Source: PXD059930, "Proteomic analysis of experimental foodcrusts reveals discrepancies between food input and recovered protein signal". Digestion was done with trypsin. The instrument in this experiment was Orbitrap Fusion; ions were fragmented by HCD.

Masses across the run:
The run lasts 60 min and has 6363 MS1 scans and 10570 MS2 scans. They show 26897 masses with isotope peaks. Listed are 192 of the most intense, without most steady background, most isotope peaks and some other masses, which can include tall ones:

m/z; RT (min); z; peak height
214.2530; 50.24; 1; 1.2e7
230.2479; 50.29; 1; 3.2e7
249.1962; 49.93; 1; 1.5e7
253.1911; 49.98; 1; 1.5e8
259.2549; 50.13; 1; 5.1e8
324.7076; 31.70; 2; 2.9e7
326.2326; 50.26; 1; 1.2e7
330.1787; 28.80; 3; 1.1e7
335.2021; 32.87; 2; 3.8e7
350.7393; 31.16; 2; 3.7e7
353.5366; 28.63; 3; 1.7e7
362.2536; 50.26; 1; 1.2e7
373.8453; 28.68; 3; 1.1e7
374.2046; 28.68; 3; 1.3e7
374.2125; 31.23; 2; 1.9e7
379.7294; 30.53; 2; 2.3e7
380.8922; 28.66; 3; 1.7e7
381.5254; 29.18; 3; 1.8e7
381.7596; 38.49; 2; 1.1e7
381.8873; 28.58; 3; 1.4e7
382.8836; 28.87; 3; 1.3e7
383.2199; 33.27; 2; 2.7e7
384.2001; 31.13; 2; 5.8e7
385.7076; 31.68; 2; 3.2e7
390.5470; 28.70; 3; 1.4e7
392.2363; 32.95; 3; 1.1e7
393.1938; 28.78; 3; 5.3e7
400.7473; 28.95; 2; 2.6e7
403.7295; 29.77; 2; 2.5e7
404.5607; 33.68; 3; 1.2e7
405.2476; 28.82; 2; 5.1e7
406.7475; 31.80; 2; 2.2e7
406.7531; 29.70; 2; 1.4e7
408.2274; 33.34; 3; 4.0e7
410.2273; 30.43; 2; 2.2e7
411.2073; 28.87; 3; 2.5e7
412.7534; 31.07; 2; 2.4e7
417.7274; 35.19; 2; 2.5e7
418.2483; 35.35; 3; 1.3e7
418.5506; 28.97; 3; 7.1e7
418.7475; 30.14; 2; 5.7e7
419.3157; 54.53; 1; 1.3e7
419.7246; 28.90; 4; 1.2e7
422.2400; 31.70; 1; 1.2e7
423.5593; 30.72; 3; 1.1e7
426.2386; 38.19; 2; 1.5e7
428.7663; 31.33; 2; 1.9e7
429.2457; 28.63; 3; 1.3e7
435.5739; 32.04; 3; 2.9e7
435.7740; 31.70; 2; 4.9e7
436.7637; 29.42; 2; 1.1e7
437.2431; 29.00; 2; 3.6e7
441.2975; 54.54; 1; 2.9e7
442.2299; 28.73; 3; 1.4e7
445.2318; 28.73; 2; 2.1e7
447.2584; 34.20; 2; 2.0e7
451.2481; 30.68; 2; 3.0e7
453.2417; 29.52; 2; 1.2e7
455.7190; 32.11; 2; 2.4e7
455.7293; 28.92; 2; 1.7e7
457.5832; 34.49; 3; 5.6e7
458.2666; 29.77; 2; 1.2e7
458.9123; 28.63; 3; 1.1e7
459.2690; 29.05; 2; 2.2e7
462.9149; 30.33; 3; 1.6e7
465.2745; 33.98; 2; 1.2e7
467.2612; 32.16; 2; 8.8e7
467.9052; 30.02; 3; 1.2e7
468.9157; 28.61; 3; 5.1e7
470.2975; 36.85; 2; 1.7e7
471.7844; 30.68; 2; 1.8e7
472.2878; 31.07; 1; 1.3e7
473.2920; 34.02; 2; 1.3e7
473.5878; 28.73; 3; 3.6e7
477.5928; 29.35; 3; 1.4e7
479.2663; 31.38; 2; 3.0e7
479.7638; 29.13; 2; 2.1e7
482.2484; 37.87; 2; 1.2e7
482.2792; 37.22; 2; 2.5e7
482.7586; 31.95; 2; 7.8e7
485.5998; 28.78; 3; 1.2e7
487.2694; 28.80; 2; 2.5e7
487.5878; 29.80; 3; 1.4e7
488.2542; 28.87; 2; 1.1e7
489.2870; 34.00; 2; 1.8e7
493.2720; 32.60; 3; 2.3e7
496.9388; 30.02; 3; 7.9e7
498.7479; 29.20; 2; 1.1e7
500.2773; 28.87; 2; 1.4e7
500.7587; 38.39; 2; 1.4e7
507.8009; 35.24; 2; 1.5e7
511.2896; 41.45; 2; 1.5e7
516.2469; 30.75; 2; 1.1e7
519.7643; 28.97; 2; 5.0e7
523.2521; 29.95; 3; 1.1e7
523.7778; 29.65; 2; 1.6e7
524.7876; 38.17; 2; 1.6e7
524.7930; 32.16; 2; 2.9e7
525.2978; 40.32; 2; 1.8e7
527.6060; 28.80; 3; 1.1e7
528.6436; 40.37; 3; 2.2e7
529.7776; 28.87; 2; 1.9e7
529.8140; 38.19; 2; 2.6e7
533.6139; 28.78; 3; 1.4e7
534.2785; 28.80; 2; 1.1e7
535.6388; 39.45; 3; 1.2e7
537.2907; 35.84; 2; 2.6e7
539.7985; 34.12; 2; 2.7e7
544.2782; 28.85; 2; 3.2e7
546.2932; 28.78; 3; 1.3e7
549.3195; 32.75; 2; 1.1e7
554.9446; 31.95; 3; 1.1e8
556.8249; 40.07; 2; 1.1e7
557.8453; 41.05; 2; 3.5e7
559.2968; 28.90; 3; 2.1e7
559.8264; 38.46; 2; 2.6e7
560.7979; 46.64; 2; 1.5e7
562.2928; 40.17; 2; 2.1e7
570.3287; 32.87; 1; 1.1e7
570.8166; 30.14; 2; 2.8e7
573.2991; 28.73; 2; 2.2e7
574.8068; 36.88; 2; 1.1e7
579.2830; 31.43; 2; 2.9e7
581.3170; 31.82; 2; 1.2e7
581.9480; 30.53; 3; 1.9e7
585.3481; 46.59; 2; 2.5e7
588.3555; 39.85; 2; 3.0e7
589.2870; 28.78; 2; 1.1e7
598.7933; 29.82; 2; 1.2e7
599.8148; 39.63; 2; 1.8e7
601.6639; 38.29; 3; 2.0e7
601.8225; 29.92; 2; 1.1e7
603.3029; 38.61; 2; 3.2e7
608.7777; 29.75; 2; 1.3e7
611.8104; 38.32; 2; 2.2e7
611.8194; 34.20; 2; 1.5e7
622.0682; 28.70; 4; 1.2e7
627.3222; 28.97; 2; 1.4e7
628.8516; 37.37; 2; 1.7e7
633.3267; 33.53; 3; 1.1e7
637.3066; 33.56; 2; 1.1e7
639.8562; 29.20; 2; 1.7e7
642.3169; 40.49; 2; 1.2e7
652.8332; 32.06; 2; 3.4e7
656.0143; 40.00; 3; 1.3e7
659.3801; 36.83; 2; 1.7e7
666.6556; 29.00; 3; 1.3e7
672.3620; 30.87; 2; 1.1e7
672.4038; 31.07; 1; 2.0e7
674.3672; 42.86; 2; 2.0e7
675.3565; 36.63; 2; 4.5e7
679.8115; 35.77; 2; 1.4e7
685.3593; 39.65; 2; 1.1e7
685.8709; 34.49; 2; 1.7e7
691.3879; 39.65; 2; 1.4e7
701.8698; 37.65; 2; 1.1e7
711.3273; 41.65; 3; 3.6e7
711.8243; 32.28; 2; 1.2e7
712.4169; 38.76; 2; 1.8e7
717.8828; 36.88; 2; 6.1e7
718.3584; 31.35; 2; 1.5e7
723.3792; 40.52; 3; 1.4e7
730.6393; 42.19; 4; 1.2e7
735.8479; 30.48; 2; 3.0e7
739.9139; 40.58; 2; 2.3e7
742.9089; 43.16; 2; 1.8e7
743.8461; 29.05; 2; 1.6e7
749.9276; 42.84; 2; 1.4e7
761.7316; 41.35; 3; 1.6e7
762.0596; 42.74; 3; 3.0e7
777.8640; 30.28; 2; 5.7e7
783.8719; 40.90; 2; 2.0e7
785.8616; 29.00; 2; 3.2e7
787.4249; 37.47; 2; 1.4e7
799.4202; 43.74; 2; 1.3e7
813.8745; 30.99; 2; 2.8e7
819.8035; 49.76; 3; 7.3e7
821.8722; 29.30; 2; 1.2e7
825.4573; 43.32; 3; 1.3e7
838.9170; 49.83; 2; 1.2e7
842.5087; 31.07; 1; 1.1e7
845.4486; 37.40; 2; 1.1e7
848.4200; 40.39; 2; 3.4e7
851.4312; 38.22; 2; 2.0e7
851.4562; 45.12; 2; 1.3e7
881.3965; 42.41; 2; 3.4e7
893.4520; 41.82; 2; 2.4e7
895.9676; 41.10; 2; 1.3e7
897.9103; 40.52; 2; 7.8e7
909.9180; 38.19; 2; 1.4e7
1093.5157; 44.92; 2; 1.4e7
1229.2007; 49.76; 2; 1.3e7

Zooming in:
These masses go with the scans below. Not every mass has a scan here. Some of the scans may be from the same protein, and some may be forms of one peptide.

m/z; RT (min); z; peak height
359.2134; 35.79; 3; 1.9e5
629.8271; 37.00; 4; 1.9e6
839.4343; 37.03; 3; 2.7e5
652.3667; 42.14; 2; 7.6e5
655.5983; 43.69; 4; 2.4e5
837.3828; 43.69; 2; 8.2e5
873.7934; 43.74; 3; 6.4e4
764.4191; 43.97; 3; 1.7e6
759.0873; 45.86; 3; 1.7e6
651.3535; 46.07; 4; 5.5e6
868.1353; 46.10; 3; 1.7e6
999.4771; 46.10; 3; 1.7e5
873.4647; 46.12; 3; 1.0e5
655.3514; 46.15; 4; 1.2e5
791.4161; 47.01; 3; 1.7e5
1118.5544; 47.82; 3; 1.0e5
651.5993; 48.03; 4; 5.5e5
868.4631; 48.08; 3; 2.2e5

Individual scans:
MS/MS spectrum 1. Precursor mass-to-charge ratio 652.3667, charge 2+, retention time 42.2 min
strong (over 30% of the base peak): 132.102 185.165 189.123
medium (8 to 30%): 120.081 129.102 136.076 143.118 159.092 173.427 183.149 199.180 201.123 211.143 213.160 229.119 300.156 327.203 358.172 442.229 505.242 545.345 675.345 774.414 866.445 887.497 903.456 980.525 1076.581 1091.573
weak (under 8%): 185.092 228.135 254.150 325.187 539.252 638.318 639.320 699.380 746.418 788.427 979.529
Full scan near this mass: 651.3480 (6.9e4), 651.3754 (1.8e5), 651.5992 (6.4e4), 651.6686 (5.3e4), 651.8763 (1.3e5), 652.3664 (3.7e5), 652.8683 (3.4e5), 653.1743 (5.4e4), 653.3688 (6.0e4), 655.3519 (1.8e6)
Peptide matches:
1. VINDKFGIVEGL | 99%
Peaks accounted for: 132.102 is y1; 189.123 is y2; 1091.573 is y10; 213.160 is b2; 327.203 is b3; 442.229 is b4; 774.414 is b7; 887.497 is b8; 300.156 is y3-H2O; 699.380 is b6-H2O; 185.165 is a2; 746.418 is a7; 201.123 is int(VE-CO); 228.135 is int(IN); 229.119 is int(VE); 358.172 is int(NDK); 505.242 is int(NDKF); 120.081 is imm. F

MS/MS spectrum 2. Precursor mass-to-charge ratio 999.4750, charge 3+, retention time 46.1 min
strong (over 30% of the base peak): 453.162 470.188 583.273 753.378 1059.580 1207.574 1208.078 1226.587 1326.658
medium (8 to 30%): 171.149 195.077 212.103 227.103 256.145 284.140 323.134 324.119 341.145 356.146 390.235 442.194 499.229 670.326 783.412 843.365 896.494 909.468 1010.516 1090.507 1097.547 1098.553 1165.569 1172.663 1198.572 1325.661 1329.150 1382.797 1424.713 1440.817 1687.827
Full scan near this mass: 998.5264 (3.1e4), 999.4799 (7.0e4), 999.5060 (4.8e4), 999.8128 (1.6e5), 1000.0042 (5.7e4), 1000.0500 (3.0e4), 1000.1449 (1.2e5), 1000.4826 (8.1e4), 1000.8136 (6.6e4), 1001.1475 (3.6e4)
Peptide matches:
1. NPEEIPWSQTGADFVVESTGVFTDKDK | 90%
Peaks accounted for: 390.235 is y3; 753.378 is y6; 909.468 is y8; 1010.516 is y9; 1097.547 is y10; 1226.587 is y11; 1325.661 is y12; 1207.574 is y22++; 212.103 is b2; 341.145 is b3; 470.188 is b4; 583.273 is b5; 1198.572 is y22-H2O++; 195.077 is b2-NH3; 323.134 is b3-H2O; 324.119 is b3-NH3; 453.162 is b4-NH3; 442.194 is a4; 227.103 is int(PE); 256.145 is int(PW-CO); 284.140 is int(PW); 356.146 is int(PEE); 499.229 is int(PWSQ); 1098.553 is y10 M+1; 1208.078 is y22++ M+1; 1326.658 is y12 M+1

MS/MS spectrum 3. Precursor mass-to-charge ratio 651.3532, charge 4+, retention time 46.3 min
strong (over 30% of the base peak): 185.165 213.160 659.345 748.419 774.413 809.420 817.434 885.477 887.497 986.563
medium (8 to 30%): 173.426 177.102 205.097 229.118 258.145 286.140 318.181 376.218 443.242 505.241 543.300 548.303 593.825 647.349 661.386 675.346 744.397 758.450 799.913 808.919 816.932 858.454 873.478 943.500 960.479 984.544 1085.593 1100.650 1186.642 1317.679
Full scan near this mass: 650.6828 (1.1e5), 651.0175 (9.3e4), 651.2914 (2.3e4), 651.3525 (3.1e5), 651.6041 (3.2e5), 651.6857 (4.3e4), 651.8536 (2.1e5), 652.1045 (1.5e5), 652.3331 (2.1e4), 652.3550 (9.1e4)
Compared with scan 1, the neutral mass is about 1298.66 Da heavier. The peaks in common include scan 1's b2, b7 and b8.
Peptide matches:
1. VINDKFGIVEGLMTTVHSITATQK | 99%
Peaks accounted for: 376.218 is y3; 548.303 is y5; 661.386 is y6; 748.419 is y7; 885.477 is y8; 443.242 is y8++; 984.544 is y9; 1085.593 is y10; 543.300 is y10++; 1186.642 is y11; 593.825 is y11++; 1317.679 is y12; 659.345 is y12++; 744.397 is y14++; 808.919 is y15++; 858.454 is y16++; 943.500 is y18++; 213.160 is b2; 774.413 is b7; 887.497 is b8; 986.563 is b9; 258.145 is y2-NH3; 799.913 is y15-H2O++; 185.165 is a2; 177.102 is int(FG-CO); 205.097 is int(FG); 229.118 is int(VE); 286.140 is int(VEG); 318.181 is int(FGI); 505.241 is int(NDKF); 809.420 is y15++ M+1

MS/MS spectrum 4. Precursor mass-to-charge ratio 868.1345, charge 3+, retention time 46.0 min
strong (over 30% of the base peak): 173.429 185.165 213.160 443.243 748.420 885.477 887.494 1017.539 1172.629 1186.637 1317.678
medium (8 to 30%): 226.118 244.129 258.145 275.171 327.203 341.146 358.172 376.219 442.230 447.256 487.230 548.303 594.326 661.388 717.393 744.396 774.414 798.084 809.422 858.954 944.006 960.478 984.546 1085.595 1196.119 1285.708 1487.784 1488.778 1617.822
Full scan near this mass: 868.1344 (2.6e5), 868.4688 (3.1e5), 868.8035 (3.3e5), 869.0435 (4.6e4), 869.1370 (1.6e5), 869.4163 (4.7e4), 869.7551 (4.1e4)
The same neutral mass as scan 3, at another charge and at about the same time. Recurring here: scan 3's y7, y8, y8++, y9, y10, y11, y12 and y14++.
Peptide matches:
1. VINDKFGIVEGLMTTVHSITATQK | 99%
Peaks accounted for: 275.171 is y2; 376.219 is y3; 447.256 is y4; 548.303 is y5; 661.388 is y6; 748.420 is y7; 885.477 is y8; 443.243 is y8++; 984.546 is y9; 1085.595 is y10; 1186.637 is y11; 1317.678 is y12; 1487.784 is y14; 744.396 is y14++; 213.160 is b2; 327.203 is b3; 442.230 is b4; 717.393 is b6; 774.414 is b7; 887.494 is b8; 1172.629 is b11; 1285.708 is b12; 258.145 is y2-NH3; 185.165 is a2; 244.129 is int(DK); 358.172 is int(NDK); 1488.778 is y14 M+1

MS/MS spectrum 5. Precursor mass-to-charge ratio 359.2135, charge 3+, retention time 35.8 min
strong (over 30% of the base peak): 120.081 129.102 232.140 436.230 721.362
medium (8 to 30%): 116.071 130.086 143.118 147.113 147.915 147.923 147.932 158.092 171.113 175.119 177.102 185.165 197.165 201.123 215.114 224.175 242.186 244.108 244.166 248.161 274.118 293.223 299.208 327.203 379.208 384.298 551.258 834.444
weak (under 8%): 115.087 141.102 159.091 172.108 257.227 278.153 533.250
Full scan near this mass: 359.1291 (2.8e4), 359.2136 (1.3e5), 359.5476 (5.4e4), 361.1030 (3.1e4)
Peptide matches:
1. IKIGIN(deam)GFGR | 98%
Peaks accounted for: 175.119 is y1; 232.140 is y2; 379.208 is y3; 436.230 is y4; 551.258 is y5; 721.362 is y7; 834.444 is y8; 242.186 is b2; 158.092 is y1-NH3; 215.114 is y2-NH3; 224.175 is b2-H2O; 143.118 is int(IG-CO); 171.113 is int(IG); 299.208 is int(KIG); 120.081 is imm. F

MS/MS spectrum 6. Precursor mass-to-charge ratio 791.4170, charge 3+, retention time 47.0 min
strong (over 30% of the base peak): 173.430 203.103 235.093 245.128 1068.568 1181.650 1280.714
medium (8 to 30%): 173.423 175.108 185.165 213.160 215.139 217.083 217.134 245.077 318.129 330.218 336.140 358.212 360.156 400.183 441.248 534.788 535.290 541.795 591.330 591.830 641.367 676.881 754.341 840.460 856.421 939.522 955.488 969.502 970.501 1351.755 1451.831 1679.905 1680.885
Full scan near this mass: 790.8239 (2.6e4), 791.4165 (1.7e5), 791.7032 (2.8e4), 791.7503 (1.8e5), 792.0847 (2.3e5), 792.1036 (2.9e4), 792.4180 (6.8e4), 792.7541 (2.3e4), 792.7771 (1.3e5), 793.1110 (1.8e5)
Peptide matches:
1. VILQRDDVELVAVNDPFITTD | 99%
Peaks accounted for: 235.093 is y2; 336.140 is y3; 213.160 is b2; 840.460 is b7; 939.522 is b8; 1068.568 is b9; 534.788 is b9++; 1181.650 is b10; 591.330 is b10++; 1280.714 is b11; 1351.755 is b12; 1679.905 is b15; 217.083 is y2-H2O; 318.129 is y3-H2O; 185.165 is a2; 175.108 is int(TT-CO); 203.103 is int(TT); 215.139 is int(IT); 217.134 is int(PF-CO); 245.128 is int(PF); 358.212 is int(PFI); 360.156 is int(DPF); 400.183 is int(AVND); 591.830 is b10++ M+1

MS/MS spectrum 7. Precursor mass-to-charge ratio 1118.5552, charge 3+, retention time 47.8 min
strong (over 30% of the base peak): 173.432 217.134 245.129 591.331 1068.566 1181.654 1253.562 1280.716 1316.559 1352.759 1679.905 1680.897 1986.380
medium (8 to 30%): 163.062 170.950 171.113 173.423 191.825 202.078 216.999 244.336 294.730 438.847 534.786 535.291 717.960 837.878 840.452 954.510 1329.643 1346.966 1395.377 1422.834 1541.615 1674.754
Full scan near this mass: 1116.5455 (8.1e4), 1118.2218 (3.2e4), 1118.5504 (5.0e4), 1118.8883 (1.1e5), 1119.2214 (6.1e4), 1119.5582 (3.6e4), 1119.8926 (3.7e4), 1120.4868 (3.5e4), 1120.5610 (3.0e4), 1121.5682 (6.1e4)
Peptide matches:
1. VILQRDDVELVAVNDPFITTDYM(ox)TYMFK at M+1 | 30%
2. VILQRDDVELVAVNDPFITTDYMTYM(ox)FK at M+1 | 25%
3. other | 45%
These differ only in where the modification sits.
Peaks accounted for (top candidate): 1316.559 is y10; 840.452 is b7; 1068.566 is b9; 534.786 is b9++; 1181.654 is b10; 591.331 is b10++; 1280.716 is b11; 1679.905 is b15; 535.291 is b9++ M+1; 1680.897 is b15 M+1

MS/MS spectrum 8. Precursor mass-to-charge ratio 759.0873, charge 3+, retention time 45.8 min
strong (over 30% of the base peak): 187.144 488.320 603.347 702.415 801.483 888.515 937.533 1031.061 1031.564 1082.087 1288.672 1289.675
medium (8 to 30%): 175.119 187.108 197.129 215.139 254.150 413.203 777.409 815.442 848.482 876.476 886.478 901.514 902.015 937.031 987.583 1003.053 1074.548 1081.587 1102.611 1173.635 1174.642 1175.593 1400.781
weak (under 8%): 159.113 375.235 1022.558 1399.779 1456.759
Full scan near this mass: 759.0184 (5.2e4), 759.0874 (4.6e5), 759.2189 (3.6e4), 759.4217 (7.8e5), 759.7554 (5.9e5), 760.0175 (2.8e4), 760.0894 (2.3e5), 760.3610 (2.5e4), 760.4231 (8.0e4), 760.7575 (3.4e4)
Peptide matches:
1. LTGMAFRVPTVDVSVVDLTVR | 99%
Peaks accounted for: 175.119 is y1; 375.235 is y3; 488.320 is y4; 603.347 is y5; 702.415 is y6; 801.483 is y7; 888.515 is y8; 987.583 is y9; 1102.611 is y10; 1399.779 is y13; 901.514 is y16++; 937.031 is y17++; 1031.061 is y19++; 1081.587 is y20++; 215.139 is b2; 777.409 is b7; 876.476 is b8; 1173.635 is b11; 1288.672 is b12; 1022.558 is y19-NH3++; 197.129 is b2-H2O; 254.150 is b3-H2O; 1456.759 is b14-H2O; 187.144 is a2; 848.482 is a8; 159.113 is int(VS-CO); 187.108 is int(VS); 413.203 is int(PTVD); 902.015 is y16++ M+1; 937.533 is y17++ M+1; 1174.642 is b11 M+1; 1289.675 is b12 M+1; 1400.781 is y13 M+1

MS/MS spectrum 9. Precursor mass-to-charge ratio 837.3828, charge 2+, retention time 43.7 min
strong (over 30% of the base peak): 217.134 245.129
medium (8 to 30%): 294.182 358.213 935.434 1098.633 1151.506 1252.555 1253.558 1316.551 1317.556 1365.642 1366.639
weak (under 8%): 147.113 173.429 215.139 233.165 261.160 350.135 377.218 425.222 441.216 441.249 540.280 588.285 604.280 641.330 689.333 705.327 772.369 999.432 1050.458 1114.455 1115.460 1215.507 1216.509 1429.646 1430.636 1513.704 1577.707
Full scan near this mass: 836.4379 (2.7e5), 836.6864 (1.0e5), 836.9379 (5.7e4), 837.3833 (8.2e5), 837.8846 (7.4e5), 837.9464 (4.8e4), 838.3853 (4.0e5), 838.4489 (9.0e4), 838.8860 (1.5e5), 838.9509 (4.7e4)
Peptide matches:
1. PFITTDYM(ox)TYMFK | 65%
2. PFITTDYMTYM(ox)FK | 35%
These differ only in where the modification sits.
Peaks accounted for (top candidate): 147.113 is y1; 294.182 is y2; 425.222 is y3; 588.285 is y4; 689.333 is y5; 999.432 is y7; 1114.455 is y8; 1215.507 is y9; 1316.551 is y10; 1429.646 is y11; 245.129 is b2; 358.213 is b3; 772.369 is y6-CH4SO; 935.434 is y7-CH4SO; 1050.458 is y8-CH4SO; 1151.506 is y9-CH4SO; 1252.555 is y10-CH4SO; 1365.642 is y11-CH4SO; 441.249 is b4-H2O; 217.134 is a2; 215.139 is int(IT); 233.165 is int(FI-CO); 261.160 is int(FI); 1216.509 is y9 M+1; 1253.558 is y10-CH4SO M+1; 1317.556 is y10 M+1; 1366.639 is y11-CH4SO M+1

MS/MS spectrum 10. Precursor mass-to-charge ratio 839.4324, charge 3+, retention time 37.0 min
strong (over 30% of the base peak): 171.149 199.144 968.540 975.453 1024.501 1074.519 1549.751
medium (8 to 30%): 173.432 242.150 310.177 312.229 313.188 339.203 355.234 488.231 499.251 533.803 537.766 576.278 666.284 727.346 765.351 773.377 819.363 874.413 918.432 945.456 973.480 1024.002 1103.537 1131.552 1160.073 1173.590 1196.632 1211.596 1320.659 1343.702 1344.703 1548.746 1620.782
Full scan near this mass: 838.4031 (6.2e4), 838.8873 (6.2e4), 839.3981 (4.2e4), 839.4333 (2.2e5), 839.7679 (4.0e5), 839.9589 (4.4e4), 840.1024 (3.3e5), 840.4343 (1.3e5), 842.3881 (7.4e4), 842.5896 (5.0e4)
Peptide matches:
1. VVISAPSKDAPMFVVGVNEHEYK | 99%
Peaks accounted for: 310.177 is y2; 576.278 is y4; 819.363 is y6; 918.432 is y7; 975.453 is y8; 488.231 is y8++; 1074.519 is y9; 537.766 is y9++; 1173.590 is y10; 1320.659 is y11; 1548.746 is y13; 1024.002 is y18++; 199.144 is b2; 312.229 is b3; 968.540 is b10; 1196.632 is b12; 1343.702 is b13; 171.149 is a2; 313.188 is int(PSK); 355.234 is int(VVGV); 499.251 is int(PSKDA); 1344.703 is b13 M+1

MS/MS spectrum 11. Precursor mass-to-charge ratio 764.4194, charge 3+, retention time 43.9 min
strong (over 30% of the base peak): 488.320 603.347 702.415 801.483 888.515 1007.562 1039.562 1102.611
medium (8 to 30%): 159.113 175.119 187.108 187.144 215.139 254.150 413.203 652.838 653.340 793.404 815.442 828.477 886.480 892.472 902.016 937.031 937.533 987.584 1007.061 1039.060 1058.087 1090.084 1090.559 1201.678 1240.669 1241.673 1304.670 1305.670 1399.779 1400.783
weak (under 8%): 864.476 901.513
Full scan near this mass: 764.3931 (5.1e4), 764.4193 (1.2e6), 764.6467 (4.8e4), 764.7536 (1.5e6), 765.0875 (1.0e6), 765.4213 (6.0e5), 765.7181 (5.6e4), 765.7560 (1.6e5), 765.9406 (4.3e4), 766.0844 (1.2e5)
Against scan 8, this peptide measures about 16.00 Da heavier. Recurring here: that scan's y6, y7, y8, y9, y10, y13, y16++ and y17++. Moved by the same mass, divided by the ion's charge: scan 8's b7 to 793.404, b8 to 892.472, b12 to 1304.670, y19++ to 1039.060.
Peptide matches:
1. LTGM(ox)AFRVPTVDVSVVDLTVR | 90%
2. LTGMSFRVPTVDVSVVDLTVR | 10%
The evidence is split between these peptides.
Peaks accounted for (top candidate): 175.119 is y1; 488.320 is y4; 603.347 is y5; 702.415 is y6; 801.483 is y7; 888.515 is y8; 987.584 is y9; 1102.611 is y10; 1201.678 is y11; 1399.779 is y13; 901.513 is y16++; 937.031 is y17++; 1039.060 is y19++; 215.139 is b2; 793.404 is b7; 892.472 is b8; 1304.670 is b12; 652.838 is b12++; 1007.061 is y19-CH4SO++; 254.150 is b3-H2O; 828.477 is b8-CH4SO; 1240.669 is b12-CH4SO; 187.144 is a2; 864.476 is a8; 159.113 is int(VS-CO); 187.108 is int(VS); 413.203 is int(PTVD); 653.340 is b12++ M+1; 902.016 is y16++ M+1; 937.533 is y17++ M+1; 1241.673 is b12-CH4SO M+1; 1305.670 is b12 M+1; 1400.783 is y13 M+1

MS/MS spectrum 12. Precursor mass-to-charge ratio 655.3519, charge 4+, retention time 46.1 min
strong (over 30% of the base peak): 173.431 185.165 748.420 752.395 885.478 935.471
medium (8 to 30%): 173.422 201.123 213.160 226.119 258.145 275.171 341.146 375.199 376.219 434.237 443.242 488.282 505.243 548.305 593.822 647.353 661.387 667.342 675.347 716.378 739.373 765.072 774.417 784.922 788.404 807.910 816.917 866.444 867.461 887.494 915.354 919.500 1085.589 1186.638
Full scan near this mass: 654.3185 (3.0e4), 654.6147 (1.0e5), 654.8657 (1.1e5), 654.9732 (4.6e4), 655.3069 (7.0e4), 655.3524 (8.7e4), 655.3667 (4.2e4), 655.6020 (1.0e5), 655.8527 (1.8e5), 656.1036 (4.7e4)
Against scan 3, this peptide measures about 15.99 Da heavier. Recurring here: scan 3's y5, y6, y7, y8, y8++, y10, y11 and y11++. Moved by the same mass, divided by the ion's charge: that scan's y12++ to 667.342, y14++ to 752.395, y15++ to 816.917, y16++ to 866.444.
Peptide matches:
1. VINDKFGIVEGLM(ox)TTVHSITATQK | 99%
Peaks accounted for: 275.171 is y2; 376.219 is y3; 548.305 is y5; 661.387 is y6; 748.420 is y7; 885.478 is y8; 443.242 is y8++; 1085.589 is y10; 1186.638 is y11; 593.822 is y11++; 667.342 is y12++; 752.395 is y14++; 816.917 is y15++; 866.444 is y16++; 213.160 is b2; 774.417 is b7; 887.494 is b8; 867.461 is b16++; 258.145 is y2-NH3; 434.237 is y8-H2O++; 784.922 is y15-CH4SO++; 807.910 is y15-H2O++; 185.165 is a2; 201.123 is int(TV); 505.243 is int(NDKF)

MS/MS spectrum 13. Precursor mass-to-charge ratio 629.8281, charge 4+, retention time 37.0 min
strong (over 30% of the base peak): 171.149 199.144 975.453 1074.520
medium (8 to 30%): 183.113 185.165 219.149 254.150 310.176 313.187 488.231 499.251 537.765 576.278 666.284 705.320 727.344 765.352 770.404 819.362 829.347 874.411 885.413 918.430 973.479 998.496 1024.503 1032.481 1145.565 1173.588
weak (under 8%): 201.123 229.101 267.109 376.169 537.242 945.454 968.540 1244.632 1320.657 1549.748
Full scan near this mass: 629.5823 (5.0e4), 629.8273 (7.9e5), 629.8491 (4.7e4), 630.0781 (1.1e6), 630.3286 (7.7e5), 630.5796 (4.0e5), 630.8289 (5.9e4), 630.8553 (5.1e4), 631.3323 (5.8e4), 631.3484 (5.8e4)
The same neutral mass as scan 10, at another charge and at about the same time. Recurring here: scan 10's y6, y7, y8, y8++, y9, y9++, y10 and y11.
Peptide matches:
1. VVISAPSKDAPMFVVGVNEHEYK | 99%
Peaks accounted for: 310.176 is y2; 576.278 is y4; 705.320 is y5; 819.362 is y6; 918.430 is y7; 975.453 is y8; 488.231 is y8++; 1074.520 is y9; 537.765 is y9++; 1173.588 is y10; 1320.657 is y11; 199.144 is b2; 968.540 is b10; 171.149 is a2; 183.113 is int(IS-H2O); 201.123 is int(IS); 229.101 is int(PM); 267.109 is int(EH); 313.187 is int(PSK); 376.169 is int(PMF); 499.251 is int(PSKDA)

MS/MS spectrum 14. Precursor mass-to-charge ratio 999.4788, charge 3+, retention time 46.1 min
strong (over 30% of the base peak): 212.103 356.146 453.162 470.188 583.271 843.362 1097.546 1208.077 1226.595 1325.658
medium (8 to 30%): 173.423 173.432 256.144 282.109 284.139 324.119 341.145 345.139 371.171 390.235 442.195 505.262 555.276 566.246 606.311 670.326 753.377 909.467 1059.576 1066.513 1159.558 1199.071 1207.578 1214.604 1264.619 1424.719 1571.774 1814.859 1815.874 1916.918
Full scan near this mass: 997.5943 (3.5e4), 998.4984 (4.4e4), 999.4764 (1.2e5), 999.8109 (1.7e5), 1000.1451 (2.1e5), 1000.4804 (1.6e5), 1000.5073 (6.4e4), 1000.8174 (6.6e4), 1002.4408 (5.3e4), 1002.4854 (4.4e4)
Same precursor as scan 2 and at about the same time. The peaks in common include that scan's b5, y3, y6, y8, y10, y11, y12 and y22++.
Peptide matches:
1. NPEEIPWSQTGADFVVESTGVFTDKDK | 99%
Peaks accounted for: 390.235 is y3; 505.262 is y4; 606.311 is y5; 753.377 is y6; 909.467 is y8; 1097.546 is y10; 1226.595 is y11; 1325.658 is y12; 1424.719 is y13; 1207.578 is y22++; 212.103 is b2; 341.145 is b3; 470.188 is b4; 583.271 is b5; 1199.071 is y22-NH3++; 324.119 is b3-NH3; 453.162 is b4-NH3; 566.246 is b5-NH3; 442.195 is a4; 555.276 is a5; 256.144 is int(PW-CO); 284.139 is int(PW); 345.139 is int(TGAD); 356.146 is int(PEE); 371.171 is int(PWS)

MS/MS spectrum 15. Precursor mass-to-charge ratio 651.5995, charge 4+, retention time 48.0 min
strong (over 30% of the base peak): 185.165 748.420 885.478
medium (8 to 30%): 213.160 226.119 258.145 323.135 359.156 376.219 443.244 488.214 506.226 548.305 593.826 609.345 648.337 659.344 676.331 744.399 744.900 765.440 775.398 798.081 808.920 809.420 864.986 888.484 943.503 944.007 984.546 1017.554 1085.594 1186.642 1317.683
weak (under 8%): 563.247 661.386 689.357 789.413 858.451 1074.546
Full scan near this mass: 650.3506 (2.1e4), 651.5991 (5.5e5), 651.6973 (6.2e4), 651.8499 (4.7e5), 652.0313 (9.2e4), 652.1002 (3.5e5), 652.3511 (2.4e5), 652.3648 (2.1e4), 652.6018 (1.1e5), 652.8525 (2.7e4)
Against scan 3, the neutral mass is about 0.99 Da heavier. Shared peaks include that scan's y11, y11++, y12, y12++, y14++, y15++, y16++ and y18++. Shifted by that mass: scan 3's b7 to 775.398, b8 to 888.484.
Peptide matches:
1. VIN(deam)DKFGIVEGLMTTVHSITATQK | 95%
Peaks accounted for: 376.219 is y3; 548.305 is y5; 661.386 is y6; 748.420 is y7; 885.478 is y8; 443.244 is y8++; 984.546 is y9; 1085.594 is y10; 1186.642 is y11; 593.826 is y11++; 1317.683 is y12; 659.344 is y12++; 744.399 is y14++; 808.920 is y15++; 858.451 is y16++; 943.503 is y18++; 213.160 is b2; 775.398 is b7; 888.484 is b8; 648.337 is b18+++; 258.145 is y2-NH3; 185.165 is a2; 359.156 is int(N(deam)DK); 506.226 is int(N(deam)DKF); 744.900 is y14++ M+1; 809.420 is y15++ M+1; 944.007 is y18++ M+1

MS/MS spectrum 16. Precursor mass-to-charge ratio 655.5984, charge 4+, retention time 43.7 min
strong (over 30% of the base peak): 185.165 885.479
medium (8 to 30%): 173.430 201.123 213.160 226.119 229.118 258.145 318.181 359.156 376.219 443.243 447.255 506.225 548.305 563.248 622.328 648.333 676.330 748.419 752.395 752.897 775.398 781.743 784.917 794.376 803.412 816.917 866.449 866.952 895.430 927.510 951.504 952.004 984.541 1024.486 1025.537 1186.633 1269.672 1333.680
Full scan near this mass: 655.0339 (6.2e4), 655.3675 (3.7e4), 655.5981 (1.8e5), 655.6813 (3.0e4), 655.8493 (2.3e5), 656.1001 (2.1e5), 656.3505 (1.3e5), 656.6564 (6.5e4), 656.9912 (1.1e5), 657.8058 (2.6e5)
Against scan 12, this peptide measures about 0.99 Da heavier. The peaks in common include scan 12's y5, y7, y8, y8++, y11, y14++, y15++ and y16++. Moved by the same mass: that scan's b7 to 775.398.
Peptide matches:
1. VIN(deam)DKFGIVEGLM(ox)TTVHSITATQK | 85%
2. other | 15%
Peaks accounted for: 376.219 is y3; 447.255 is y4; 548.305 is y5; 748.419 is y7; 885.479 is y8; 443.243 is y8++; 984.541 is y9; 1186.633 is y11; 1333.680 is y12; 752.395 is y14++; 816.917 is y15++; 866.449 is y16++; 951.504 is y18++; 213.160 is b2; 775.398 is b7; 258.145 is y2-NH3; 784.917 is y15-CH4SO++; 1269.672 is b12-NH3; 185.165 is a2; 201.123 is int(TV); 229.118 is int(IN(deam)); 318.181 is int(FGI); 359.156 is int(N(deam)DK); 506.225 is int(N(deam)DKF); 752.897 is y14++ M+1; 866.952 is y16++ M+1; 952.004 is y18++ M+1

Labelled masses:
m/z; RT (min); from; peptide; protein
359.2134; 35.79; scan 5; IKIGIN(deam)GFGR; Glyceraldehyde-3-phosphate dehydrogenase (A3FMH0)
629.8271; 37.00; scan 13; VVISAPSKDAPMFVVGVNEHEYK; Glyceraldehyde-3-phosphate dehydrogenase (A3FMH0)
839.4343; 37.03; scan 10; VVISAPSKDAPMFVVGVNEHEYK; Glyceraldehyde-3-phosphate dehydrogenase (A3FMH0)
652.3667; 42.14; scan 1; VINDKFGIVEGL; Glyceraldehyde-3-phosphate dehydrogenase (A3FMH0)
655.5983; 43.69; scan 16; VIN(deam)DKFGIVEGLM(ox)TTVHSITATQK; Glyceraldehyde-3-phosphate dehydrogenase (A3FMH0)
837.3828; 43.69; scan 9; PFITTDYM(ox)TYMFK (site uncertain); Glyceraldehyde-3-phosphate dehydrogenase (A3FMH0)
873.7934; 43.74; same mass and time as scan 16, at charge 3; VIN(deam)DKFGIVEGLM(ox)TTVHSITATQK; Glyceraldehyde-3-phosphate dehydrogenase (A3FMH0)
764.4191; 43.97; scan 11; LTGM(ox)AFRVPTVDVSVVDLTVR; Glyceraldehyde-3-phosphate dehydrogenase (A3FMH0)
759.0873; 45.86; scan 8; LTGMAFRVPTVDVSVVDLTVR; Glyceraldehyde-3-phosphate dehydrogenase (A3FMH0)
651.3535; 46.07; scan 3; VINDKFGIVEGLMTTVHSITATQK; Glyceraldehyde-3-phosphate dehydrogenase (A3FMH0)
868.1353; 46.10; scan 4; VINDKFGIVEGLMTTVHSITATQK; Glyceraldehyde-3-phosphate dehydrogenase (A3FMH0)
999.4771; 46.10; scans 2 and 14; NPEEIPWSQTGADFVVESTGVFTDKDK; Glyceraldehyde-3-phosphate dehydrogenase (A3FMH0)
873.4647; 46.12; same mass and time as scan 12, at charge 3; VINDKFGIVEGLM(ox)TTVHSITATQK; Glyceraldehyde-3-phosphate dehydrogenase (A3FMH0)
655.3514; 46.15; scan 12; VINDKFGIVEGLM(ox)TTVHSITATQK; Glyceraldehyde-3-phosphate dehydrogenase (A3FMH0)
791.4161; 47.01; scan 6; VILQRDDVELVAVNDPFITTD; Glyceraldehyde-3-phosphate dehydrogenase (A3FMH0)
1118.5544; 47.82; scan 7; VILQRDDVELVAVNDPFITTDYM(ox)TYMFK at M+1 (only a guess); Glyceraldehyde-3-phosphate dehydrogenase (A3FMH0), if the peptide is right
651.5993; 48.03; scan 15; VIN(deam)DKFGIVEGLMTTVHSITATQK; Glyceraldehyde-3-phosphate dehydrogenase (A3FMH0)
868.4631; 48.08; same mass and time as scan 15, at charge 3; VIN(deam)DKFGIVEGLMTTVHSITATQK; Glyceraldehyde-3-phosphate dehydrogenase (A3FMH0)

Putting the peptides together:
- Scans 1, 2, 3, 4, 5, 6, 8, 9, 10, 11, 12, 13, 14, 15 and 16: 8 peptides of Glyceraldehyde-3-phosphate dehydrogenase (A3FMH0). These scans cover residues 4-13, 21-48, 83-109, 121-143, 165-188 and 230-250 of its 337 residues. Scan 7 may belong here too.